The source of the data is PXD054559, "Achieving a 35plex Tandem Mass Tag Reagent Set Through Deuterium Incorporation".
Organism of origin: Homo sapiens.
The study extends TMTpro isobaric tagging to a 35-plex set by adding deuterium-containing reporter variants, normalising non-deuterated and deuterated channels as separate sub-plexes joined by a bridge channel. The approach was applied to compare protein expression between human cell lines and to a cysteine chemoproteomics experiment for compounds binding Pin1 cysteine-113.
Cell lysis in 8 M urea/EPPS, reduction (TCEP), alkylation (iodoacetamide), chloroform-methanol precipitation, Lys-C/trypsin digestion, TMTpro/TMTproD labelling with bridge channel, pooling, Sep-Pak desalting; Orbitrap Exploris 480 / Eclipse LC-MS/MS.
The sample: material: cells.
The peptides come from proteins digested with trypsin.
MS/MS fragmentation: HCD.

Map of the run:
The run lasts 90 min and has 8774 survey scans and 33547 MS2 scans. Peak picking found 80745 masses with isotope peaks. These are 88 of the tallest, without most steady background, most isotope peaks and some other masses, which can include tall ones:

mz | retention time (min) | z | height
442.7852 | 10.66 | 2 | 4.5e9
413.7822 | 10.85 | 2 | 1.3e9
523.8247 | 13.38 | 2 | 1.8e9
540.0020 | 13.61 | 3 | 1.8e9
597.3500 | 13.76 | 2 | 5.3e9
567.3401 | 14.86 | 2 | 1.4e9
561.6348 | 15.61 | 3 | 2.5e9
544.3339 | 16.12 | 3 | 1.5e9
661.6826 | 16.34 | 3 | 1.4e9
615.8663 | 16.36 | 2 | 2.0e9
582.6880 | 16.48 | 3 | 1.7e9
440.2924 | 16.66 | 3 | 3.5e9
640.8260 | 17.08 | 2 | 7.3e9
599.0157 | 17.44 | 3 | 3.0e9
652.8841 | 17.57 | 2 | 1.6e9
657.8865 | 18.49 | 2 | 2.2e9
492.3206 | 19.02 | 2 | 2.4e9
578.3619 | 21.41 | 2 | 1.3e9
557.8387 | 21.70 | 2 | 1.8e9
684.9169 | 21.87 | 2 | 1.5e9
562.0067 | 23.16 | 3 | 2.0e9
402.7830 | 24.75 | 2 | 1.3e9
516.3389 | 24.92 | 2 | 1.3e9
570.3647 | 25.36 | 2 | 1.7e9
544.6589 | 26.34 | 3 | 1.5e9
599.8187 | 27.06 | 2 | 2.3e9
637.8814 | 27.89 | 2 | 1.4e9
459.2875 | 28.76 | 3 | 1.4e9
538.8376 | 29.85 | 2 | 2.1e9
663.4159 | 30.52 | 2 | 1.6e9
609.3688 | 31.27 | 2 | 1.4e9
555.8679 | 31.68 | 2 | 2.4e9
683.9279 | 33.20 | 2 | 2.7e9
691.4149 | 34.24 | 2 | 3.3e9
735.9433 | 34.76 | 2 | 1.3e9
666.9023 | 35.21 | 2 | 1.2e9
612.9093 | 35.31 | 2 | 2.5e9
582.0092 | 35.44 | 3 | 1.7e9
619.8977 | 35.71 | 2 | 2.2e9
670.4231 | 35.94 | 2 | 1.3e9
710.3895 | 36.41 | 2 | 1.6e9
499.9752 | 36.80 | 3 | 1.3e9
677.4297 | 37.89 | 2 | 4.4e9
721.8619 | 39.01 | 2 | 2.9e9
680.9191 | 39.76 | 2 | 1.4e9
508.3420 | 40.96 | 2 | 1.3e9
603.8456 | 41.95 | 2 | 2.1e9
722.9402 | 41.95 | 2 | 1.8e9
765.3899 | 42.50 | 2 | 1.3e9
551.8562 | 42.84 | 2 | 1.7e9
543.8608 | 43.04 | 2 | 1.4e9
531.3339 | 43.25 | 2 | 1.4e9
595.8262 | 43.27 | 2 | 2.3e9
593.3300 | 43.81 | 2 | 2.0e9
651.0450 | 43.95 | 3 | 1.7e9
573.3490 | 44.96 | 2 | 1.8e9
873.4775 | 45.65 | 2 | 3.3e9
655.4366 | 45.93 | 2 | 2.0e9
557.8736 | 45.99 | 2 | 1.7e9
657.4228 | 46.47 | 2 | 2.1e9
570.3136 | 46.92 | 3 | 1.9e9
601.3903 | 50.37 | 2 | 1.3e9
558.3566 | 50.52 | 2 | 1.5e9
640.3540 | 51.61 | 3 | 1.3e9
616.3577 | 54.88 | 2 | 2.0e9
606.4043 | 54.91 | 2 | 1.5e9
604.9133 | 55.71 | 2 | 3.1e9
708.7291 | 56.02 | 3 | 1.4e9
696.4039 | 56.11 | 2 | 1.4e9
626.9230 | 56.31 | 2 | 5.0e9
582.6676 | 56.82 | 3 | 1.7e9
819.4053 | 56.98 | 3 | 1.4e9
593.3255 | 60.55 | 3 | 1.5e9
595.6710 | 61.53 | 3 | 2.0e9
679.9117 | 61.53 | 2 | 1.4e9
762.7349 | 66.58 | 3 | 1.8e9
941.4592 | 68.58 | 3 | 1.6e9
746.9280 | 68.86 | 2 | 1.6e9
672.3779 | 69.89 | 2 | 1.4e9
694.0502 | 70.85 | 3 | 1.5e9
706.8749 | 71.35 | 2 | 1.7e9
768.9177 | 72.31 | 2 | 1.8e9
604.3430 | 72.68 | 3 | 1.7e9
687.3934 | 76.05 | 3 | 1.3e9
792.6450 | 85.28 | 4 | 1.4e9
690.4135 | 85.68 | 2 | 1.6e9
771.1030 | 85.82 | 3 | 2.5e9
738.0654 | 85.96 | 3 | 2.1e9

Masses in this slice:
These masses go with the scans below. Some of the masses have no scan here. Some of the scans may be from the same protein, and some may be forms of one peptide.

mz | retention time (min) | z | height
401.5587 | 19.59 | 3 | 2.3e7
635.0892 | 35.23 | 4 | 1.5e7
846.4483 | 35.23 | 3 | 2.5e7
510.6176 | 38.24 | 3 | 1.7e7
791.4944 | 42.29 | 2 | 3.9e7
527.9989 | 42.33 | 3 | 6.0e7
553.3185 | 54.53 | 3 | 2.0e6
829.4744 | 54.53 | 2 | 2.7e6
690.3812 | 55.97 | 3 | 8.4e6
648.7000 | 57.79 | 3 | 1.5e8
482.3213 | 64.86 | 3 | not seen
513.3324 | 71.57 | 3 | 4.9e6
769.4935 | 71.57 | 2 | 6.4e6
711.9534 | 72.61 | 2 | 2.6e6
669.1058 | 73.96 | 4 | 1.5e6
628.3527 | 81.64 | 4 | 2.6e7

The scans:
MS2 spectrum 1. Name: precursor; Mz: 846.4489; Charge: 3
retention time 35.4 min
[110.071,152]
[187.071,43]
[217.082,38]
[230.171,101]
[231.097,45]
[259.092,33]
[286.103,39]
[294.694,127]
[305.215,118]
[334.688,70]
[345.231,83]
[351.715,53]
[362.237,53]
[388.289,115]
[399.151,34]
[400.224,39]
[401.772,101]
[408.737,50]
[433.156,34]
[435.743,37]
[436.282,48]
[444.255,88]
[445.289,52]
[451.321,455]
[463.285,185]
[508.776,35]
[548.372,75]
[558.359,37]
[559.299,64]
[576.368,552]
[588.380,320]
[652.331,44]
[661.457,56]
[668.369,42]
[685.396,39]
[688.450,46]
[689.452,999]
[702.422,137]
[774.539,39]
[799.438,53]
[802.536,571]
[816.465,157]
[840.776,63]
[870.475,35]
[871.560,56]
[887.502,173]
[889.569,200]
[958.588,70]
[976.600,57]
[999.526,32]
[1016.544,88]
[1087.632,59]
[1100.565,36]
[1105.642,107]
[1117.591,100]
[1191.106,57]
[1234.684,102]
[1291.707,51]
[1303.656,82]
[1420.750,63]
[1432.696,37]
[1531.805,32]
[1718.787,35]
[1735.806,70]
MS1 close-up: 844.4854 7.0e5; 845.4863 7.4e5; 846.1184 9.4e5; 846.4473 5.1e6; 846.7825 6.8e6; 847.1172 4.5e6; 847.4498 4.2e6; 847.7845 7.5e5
Top candidate: [+304.2071]-GTILISSEEGETEANNHK[+304.2071], 99%
Peaks accounted for:
b4	689.452
b5	802.536
b3	576.368
y1	451.321
y2	588.380
b6	889.569
b2	463.285
y5	887.502
y4	816.465
imm H	110.071
y3	702.422
y2++	294.694
whole tag	305.215
b8	1105.642
b9	1234.684
y7	1117.591
y6	1016.544
y5++	444.255
y9	1303.656
a3	548.372
y13	1735.806
b7-H2O	958.588
y7++	559.299
precursor-NH3+++	840.776
b11	1420.750
b8-H2O	1087.632
b7	976.600
a4	661.457
b6-H2O	871.560
y3++	351.715
y4-NH3	799.438
b1	362.237
b10	1291.707
y4++	408.737
internal ET	231.097
y9++	652.331
internal EG	187.071
a5	774.539
y3-NH3	685.396
y4-NH3++	400.224
internal SE	217.082
y5-NH3++	435.743
y10	1432.696
b3-H2O	558.359
y7-NH3	1100.565
y6++	508.776
y5-NH3	870.475
y13-NH3	1718.787
internal SSEE	433.156
internal EE	259.092
y6-NH3	999.526

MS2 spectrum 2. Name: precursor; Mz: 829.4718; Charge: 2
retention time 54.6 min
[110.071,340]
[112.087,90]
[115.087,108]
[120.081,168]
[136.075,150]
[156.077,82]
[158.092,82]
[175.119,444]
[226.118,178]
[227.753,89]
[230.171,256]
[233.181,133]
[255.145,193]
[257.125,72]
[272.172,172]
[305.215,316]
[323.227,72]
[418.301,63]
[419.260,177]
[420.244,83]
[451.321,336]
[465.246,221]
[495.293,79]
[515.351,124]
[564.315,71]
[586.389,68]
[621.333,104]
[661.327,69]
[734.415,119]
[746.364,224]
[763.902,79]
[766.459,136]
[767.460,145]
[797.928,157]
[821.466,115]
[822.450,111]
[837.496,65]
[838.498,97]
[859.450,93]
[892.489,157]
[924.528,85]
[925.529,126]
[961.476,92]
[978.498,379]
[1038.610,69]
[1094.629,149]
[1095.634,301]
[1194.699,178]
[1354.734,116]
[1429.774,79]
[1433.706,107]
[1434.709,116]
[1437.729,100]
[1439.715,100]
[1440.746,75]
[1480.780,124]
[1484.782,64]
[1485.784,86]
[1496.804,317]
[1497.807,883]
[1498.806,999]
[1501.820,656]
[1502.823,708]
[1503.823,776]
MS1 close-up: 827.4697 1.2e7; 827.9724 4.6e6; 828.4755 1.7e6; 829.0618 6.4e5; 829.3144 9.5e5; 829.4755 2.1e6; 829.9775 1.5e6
Top candidate: [+304.2071]-C[+57.0215]VGLSAPQLGVPR, 99%
Peaks accounted for:
y1	175.119
whole tag	305.215
b1	465.246
y2-NH3	255.145
y2	272.172
b6	892.489
y11	1094.629
y7	766.459
b4	734.415
b3	621.333
imm R-NH3	112.087
y9	924.528
y1-NH3	158.092
b2	564.315
y8	837.496

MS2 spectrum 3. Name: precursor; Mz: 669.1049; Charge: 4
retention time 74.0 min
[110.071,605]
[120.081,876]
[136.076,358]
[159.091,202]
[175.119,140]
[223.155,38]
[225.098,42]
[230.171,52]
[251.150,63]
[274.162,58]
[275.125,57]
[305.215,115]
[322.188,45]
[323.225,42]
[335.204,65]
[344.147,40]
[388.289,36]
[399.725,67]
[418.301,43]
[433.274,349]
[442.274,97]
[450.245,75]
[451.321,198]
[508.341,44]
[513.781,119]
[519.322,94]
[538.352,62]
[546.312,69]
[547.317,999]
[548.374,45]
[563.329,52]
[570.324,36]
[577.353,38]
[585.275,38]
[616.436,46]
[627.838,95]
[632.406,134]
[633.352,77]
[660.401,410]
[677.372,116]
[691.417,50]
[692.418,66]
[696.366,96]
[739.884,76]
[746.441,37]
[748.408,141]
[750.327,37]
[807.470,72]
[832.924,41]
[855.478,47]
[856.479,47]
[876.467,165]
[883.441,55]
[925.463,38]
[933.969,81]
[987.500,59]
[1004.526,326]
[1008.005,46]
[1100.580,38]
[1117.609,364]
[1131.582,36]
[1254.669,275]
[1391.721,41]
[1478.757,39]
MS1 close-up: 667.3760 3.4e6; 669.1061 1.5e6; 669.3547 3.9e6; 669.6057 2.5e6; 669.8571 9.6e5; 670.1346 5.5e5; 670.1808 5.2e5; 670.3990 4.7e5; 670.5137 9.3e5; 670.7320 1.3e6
Top candidate: [+304.2071]-QNLFTTWSHHLQQANIQFR, 99%
Peaks accounted for:
b2	547.317
imm F	120.081
imm H	110.071
b3	660.401
y9	1117.609
b1	433.274
y8	1004.526
y10	1254.669
imm W	159.091
y7	876.467
y6	748.408
y1	175.119
a3	632.406
y5	677.372
whole tag	305.215
y11++	696.366
y10++	627.838
a2	519.322
y15++	933.969
y12++	739.884
y3	450.245
b4	807.470
internal HL	251.150
y8-NH3	987.500
internal HH	275.125
y14++	883.441
y4	563.329
y2	322.188
internal SH	225.098
y13++	832.924
y11	1391.721
y12	1478.757
y15-NH3++	925.463
y9-NH3	1100.580
internal HL-CO	223.155

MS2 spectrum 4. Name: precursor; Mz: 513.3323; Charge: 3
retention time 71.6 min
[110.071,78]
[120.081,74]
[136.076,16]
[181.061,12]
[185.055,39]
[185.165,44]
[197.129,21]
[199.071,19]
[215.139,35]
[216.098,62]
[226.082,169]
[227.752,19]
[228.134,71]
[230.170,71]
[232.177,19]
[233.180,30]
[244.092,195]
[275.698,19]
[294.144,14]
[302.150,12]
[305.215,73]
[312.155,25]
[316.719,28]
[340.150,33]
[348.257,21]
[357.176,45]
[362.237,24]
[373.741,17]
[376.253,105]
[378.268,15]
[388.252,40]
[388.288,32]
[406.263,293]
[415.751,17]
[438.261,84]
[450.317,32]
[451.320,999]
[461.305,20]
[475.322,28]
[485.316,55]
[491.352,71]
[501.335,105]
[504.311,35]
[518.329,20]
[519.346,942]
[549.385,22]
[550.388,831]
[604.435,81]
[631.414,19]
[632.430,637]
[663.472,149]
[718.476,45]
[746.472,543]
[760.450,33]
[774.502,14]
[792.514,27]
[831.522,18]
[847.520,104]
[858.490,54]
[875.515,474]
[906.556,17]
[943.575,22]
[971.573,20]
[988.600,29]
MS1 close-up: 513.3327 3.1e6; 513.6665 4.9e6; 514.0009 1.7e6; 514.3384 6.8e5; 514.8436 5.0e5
Top candidate: [+304.2071]-TLINELVK[+304.2071], 99%
Peaks accounted for:
y1	451.320
b2	519.346
y2	550.388
b3	632.430
b4	746.472
b5	875.515
b1	406.263
internal NE	244.092
internal NE-H2O	226.082
y3	663.472
b2-H2O	501.335
a5	847.520
a3	604.435
whole tag	305.215
a2	491.352
internal IN	228.134
internal NE-CO	216.098
b5-NH3	858.490
a4	718.476
internal INE	357.176
y4-NH3++	388.252
b6	988.600
y4	792.514
b6-NH3	971.573
y2++	275.698
y5	906.556
a1	378.268
y4-H2O	774.502

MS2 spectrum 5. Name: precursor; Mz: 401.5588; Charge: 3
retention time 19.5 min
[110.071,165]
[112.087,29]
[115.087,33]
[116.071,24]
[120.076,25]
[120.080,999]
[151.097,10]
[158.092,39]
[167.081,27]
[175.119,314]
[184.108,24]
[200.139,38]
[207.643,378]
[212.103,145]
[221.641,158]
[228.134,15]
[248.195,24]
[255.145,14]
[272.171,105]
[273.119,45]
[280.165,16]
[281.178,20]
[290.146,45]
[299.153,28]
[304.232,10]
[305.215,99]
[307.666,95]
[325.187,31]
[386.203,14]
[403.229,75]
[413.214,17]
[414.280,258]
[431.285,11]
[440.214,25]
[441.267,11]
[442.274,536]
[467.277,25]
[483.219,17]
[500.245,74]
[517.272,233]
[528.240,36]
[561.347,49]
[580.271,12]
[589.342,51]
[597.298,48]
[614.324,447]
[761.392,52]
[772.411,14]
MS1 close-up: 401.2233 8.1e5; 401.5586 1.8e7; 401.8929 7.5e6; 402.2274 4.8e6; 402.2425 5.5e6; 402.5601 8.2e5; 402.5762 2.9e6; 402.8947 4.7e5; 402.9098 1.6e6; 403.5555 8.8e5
Top candidate: [+304.2071]-HFPNIDR, 99%
Peaks accounted for:
imm F	120.080
b1	442.274
y5	614.324
y1	175.119
a1	414.280
y4	517.272
imm H	110.071
b1++	221.641
internal PN	212.103
whole tag	305.215
y5++	307.666
y3	403.229
y4-NH3	500.245
y6	761.392
b2	589.342
a2	561.347
y5-NH3	597.298
y2	290.146
y2-NH3	273.119
y1-NH3	158.092
internal NI-CO	200.139
internal PNI	325.187
imm R-NH3	112.087
y5-NH3++	299.153
internal PNID	440.214
internal PN-CO	184.108
internal NI	228.134
y3-NH3	386.203

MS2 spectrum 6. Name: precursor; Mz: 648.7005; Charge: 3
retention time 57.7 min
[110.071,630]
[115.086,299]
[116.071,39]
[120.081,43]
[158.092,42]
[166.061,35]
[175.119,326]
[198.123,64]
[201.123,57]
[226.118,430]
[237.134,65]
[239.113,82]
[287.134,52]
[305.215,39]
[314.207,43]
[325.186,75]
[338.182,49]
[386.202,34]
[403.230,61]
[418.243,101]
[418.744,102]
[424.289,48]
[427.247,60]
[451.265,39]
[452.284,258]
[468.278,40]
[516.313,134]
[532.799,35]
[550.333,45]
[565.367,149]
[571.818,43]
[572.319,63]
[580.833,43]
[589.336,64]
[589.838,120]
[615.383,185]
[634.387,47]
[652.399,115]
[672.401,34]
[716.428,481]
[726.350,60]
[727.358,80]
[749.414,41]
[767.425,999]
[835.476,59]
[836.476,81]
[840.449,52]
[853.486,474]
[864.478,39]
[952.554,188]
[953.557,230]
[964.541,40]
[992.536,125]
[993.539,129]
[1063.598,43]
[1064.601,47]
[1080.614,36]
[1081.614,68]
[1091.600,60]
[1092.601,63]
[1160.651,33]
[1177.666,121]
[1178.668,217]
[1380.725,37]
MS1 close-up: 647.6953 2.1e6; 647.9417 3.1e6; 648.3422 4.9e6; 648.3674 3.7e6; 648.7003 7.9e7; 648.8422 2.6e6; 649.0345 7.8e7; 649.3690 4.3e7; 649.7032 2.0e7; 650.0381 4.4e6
Top candidate: [+304.2071]-FLSDPQVHTVLVER, 99%
Peaks accounted for:
b4	767.425
imm H	110.071
y6	716.428
y7	853.486
internal PQ	226.118
y1	175.119
b1	452.284
y8	952.554
y5	615.383
b2	565.367
y4	516.313
b6 isotope	993.539
b6	992.536
y10	1177.666
b3	652.399
y7-H2O++ isotope	418.744
y7-H2O++	418.243
internal HT	239.113
internal PQV	325.186
internal VH	237.134
internal PQ-CO	198.123
y10++	589.336
b7 isotope	1092.601
y3	403.230
b7	1091.600
y7++	427.247
y7-H2O	835.476
internal LS	201.123
y2-NH3	287.134
internal VHT	338.182
a1	424.289
b3-H2O	634.387
imm F	120.081
internal TVL	314.207
y1-NH3	158.092
b4-H2O	749.414
a6	964.541
internal HTVL	451.265
b5	864.478
whole tag	305.215
y9	1080.614
y3-NH3	386.202
y10-NH3	1160.651

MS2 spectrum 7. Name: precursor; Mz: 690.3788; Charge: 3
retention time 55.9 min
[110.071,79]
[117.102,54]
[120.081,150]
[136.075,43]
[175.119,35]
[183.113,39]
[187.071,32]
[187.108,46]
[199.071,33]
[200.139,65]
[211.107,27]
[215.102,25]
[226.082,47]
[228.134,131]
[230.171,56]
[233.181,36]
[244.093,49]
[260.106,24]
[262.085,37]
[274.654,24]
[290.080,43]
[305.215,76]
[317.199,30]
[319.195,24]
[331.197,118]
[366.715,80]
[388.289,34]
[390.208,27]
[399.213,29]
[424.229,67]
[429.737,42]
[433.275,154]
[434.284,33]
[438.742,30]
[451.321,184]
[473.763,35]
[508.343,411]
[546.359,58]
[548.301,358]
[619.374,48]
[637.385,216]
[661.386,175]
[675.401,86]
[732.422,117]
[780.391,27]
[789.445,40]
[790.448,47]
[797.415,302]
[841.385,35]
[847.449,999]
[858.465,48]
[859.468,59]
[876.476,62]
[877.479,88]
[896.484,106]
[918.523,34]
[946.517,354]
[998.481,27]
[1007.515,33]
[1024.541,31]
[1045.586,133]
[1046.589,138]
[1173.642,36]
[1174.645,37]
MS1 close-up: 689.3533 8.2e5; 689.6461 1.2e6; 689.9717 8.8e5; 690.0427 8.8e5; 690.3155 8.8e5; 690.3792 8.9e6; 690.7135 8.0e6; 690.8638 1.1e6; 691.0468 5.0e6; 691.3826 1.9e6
Top candidate: [+304.2071]-QDLADVVQVC[+57.0215]EGK[+304.2071], 99%
Peaks accounted for:
b5	847.449
y2	508.343
b2	548.301
b6	946.517
y4	797.415
y3	637.385
y1	451.321
b3	661.386
b1	433.275
b7 isotope	1046.589
b7	1045.586
internal VQ	228.134
b4	732.422
y5	896.484
whole tag	305.215
internal VQ-CO	200.139
y3-H2O	619.374
internal DV-CO	187.108
internal C[+57.0215]E	290.080
b8 isotope	1174.645
internal C[+57.0215]E-CO	262.085
b8	1173.642
a6	918.523
y6-NH3	1007.515
internal AD	187.071
y6	1024.541
y4++	399.213
y4-NH3	780.391
y4-H2O++	390.208
internal DV	215.102
internal VC[+57.0215]	260.106
y3++	319.195

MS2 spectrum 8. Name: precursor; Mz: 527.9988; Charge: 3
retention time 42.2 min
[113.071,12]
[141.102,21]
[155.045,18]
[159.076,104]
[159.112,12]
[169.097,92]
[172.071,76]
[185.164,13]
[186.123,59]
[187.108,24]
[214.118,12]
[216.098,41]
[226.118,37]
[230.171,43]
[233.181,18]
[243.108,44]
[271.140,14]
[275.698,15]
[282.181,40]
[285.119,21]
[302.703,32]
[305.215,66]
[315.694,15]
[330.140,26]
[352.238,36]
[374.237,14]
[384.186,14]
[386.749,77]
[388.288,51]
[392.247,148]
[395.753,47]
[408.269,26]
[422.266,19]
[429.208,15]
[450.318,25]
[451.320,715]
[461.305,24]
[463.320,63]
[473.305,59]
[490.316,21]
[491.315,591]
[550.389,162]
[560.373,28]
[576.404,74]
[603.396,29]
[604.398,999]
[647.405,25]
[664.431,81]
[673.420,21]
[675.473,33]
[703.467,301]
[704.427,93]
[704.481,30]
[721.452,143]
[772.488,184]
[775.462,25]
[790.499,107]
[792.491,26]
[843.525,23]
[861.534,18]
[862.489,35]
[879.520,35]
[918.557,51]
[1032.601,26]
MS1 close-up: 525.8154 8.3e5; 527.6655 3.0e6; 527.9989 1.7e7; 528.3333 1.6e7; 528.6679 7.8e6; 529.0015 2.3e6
Top candidate: [+304.2071]-SVLVSAGNVK[+304.2071], 99%
Peaks accounted for:
b3	604.398
y1	451.320
b2	491.315
b4	703.467
b5-H2O	772.488
y2	550.389
b1	392.247
y4	721.452
b5	790.499
internal SA	159.076
y4-NH3	704.427
internal VS-H2O	169.097
y3	664.431
internal GN	172.071
a3	576.404
whole tag	305.215
a2	463.320
internal NV-CO	186.123
b2-H2O	473.305
b7	918.557
internal AGN	243.108
internal SAG	216.098
y6	879.520
y6-NH3	862.489
a4	675.473
b8	1032.601
internal SAGN	330.140
y5	792.491
y3-NH3	647.405
y5-NH3	775.462
internal VS	187.108
b6-H2O	843.525
b6	861.534
y2++	275.698
internal GNV	271.140
internal NV	214.118
internal VS-CO	159.112

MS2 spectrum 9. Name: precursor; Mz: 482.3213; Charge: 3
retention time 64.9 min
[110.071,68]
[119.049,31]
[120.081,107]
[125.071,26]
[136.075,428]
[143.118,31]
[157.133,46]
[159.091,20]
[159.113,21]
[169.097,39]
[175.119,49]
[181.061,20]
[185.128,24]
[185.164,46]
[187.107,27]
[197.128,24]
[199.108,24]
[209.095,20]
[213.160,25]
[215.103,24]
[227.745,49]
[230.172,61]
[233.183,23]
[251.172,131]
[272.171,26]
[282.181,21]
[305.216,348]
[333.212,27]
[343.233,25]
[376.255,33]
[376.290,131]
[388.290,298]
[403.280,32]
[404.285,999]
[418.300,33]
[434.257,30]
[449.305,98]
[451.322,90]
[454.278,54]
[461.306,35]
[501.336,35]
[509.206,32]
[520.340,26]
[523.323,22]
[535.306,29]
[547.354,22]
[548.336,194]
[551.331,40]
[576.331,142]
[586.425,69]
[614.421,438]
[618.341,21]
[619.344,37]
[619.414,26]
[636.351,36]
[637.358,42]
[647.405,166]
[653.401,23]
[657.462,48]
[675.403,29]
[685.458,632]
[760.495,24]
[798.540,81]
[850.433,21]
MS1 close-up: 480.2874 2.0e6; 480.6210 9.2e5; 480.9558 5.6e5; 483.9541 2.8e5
Top candidate: [+304.2071]-VPLAIVN[-17.0265]K[+304.2071], 40%
Peaks accounted for:
b1	404.285
b4	685.458
b3	614.421
whole tag	305.216
y2	548.336
y3	647.405
a1	376.290
y1	451.322
b5	798.540
a3	586.425
a4	657.462
internal LA-CO	157.133
internal IV-CO	185.164
b2	501.336
internal IV	213.160
internal LA	185.128
y4	760.495
internal PLA	282.181

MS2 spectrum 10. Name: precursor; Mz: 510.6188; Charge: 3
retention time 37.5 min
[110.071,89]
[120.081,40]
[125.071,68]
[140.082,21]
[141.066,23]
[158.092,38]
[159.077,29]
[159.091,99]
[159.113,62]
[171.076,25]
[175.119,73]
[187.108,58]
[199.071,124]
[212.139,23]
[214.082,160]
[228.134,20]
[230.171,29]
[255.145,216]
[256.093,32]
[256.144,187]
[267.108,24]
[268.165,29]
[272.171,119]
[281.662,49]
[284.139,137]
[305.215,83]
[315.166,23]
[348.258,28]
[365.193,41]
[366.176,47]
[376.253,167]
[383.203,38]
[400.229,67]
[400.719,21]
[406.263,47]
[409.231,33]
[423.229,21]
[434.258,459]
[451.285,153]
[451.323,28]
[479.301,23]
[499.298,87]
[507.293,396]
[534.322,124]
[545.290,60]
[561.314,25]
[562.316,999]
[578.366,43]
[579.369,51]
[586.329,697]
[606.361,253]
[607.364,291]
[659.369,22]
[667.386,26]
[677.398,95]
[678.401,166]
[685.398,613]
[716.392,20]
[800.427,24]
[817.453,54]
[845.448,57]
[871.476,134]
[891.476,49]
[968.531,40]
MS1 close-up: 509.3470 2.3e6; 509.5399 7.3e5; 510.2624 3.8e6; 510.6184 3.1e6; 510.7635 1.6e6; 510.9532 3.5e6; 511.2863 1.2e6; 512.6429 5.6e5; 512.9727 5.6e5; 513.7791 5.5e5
Top candidate: [+304.2071]-EQPWVSVQPR, 99%
Peaks accounted for:
b2	562.316
y5	586.329
y6	685.398
b1	434.258
y2-NH3	255.145
internal PW-CO	256.144
internal PW	284.139
y7	871.476
a2	534.322
y2	272.171
imm W	159.091
y4	499.298
whole tag	305.215
y1	175.119
y3	400.229
internal VS-CO	159.113
b2-NH3	545.290
internal VS	187.108
b4	845.448
a4	817.453
a1	406.263
y8	968.531
y1-NH3	158.092
y3-NH3	383.203
y6-H2O	667.386
internal SVQ	315.166
b3	659.369
internal VQ	228.134

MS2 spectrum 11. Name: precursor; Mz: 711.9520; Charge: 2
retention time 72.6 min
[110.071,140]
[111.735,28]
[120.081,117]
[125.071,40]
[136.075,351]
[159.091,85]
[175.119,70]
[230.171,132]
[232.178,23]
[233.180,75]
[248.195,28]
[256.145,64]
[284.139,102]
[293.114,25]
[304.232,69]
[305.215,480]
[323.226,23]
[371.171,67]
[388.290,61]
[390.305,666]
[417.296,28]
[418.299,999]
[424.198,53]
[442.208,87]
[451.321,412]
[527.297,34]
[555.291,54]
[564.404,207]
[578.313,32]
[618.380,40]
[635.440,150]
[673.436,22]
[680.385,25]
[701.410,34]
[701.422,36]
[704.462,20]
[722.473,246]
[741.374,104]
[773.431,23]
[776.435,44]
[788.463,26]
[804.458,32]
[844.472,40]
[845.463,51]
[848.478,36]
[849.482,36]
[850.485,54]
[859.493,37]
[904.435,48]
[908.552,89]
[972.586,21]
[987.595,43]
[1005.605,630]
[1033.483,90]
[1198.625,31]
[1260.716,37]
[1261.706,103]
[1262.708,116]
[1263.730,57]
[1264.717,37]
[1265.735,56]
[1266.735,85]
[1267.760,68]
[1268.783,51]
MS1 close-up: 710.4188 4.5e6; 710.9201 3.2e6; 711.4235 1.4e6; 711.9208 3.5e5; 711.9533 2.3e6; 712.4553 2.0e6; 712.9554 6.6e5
Top candidate: [+304.2071]-IPWSALK[+304.2071], 99%
Peaks accounted for:
b1	418.299
a1	390.305
y6	1005.605
whole tag	305.215
y1	451.321
y4	722.473
y2	564.404
y3	635.440
internal PW	284.139
y5	908.552
internal PWSA	442.208
imm W	159.091
internal PWS	371.171
internal PW-CO	256.145
internal PWSAL	555.291
y6-H2O	987.595
b5	859.493
b4	788.463
a3	673.436
b6	972.586
y4-H2O	704.462

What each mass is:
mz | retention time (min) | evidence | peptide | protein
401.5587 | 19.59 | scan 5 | [+304.2071]-HFPNIDR | DYNC1H1
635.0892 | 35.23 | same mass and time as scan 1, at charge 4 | [+304.2071]-GTILISSEEGETEANNHK[+304.2071] | UBA2
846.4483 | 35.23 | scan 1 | [+304.2071]-GTILISSEEGETEANNHK[+304.2071] | UBA2
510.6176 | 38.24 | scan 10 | [+304.2071]-EQPWVSVQPR | DYNC1H1
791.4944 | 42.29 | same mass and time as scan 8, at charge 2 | [+304.2071]-SVLVSAGNVK[+304.2071] | DYNC1H1
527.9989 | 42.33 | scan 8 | [+304.2071]-SVLVSAGNVK[+304.2071] | DYNC1H1
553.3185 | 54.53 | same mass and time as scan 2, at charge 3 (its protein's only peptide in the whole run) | [+304.2071]-C[+57.0215]VGLSAPQLGVPR | PDF (rests on one peptide)
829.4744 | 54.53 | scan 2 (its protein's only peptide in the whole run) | [+304.2071]-C[+57.0215]VGLSAPQLGVPR | PDF (rests on one peptide)
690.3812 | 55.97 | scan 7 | [+304.2071]-QDLADVVQVC[+57.0215]EGK[+304.2071] | DYNC1H1
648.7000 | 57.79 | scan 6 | [+304.2071]-FLSDPQVHTVLVER | DYNC1H1
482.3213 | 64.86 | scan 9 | [+304.2071]-VPLAIVN[-17.0265]K[+304.2071] (only a guess) | DYNC1H1, if the peptide is right
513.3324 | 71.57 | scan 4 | [+304.2071]-TLINELVK[+304.2071] | DYNC1H1
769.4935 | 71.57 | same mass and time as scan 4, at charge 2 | [+304.2071]-TLINELVK[+304.2071] | DYNC1H1
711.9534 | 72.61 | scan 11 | [+304.2071]-IPWSALK[+304.2071] | DYNC1H1
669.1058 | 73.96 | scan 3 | [+304.2071]-QNLFTTWSHHLQQANIQFR | DYNC1H1
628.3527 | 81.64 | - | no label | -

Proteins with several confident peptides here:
- Scans 3, 4, 5, 6, 7, 8, 10 and 11: 8 peptides of Cytoplasmic dynein 1 heavy chain 1 (DYNC1H1, Q14204). These scans cover residues 68-81, 1348-1357, 2095-2104, 2857-2863, 3526-3544, 4238-4244, 4429-4441 and 4450-4457 of its 4646 residues. Scan 9 may belong here too.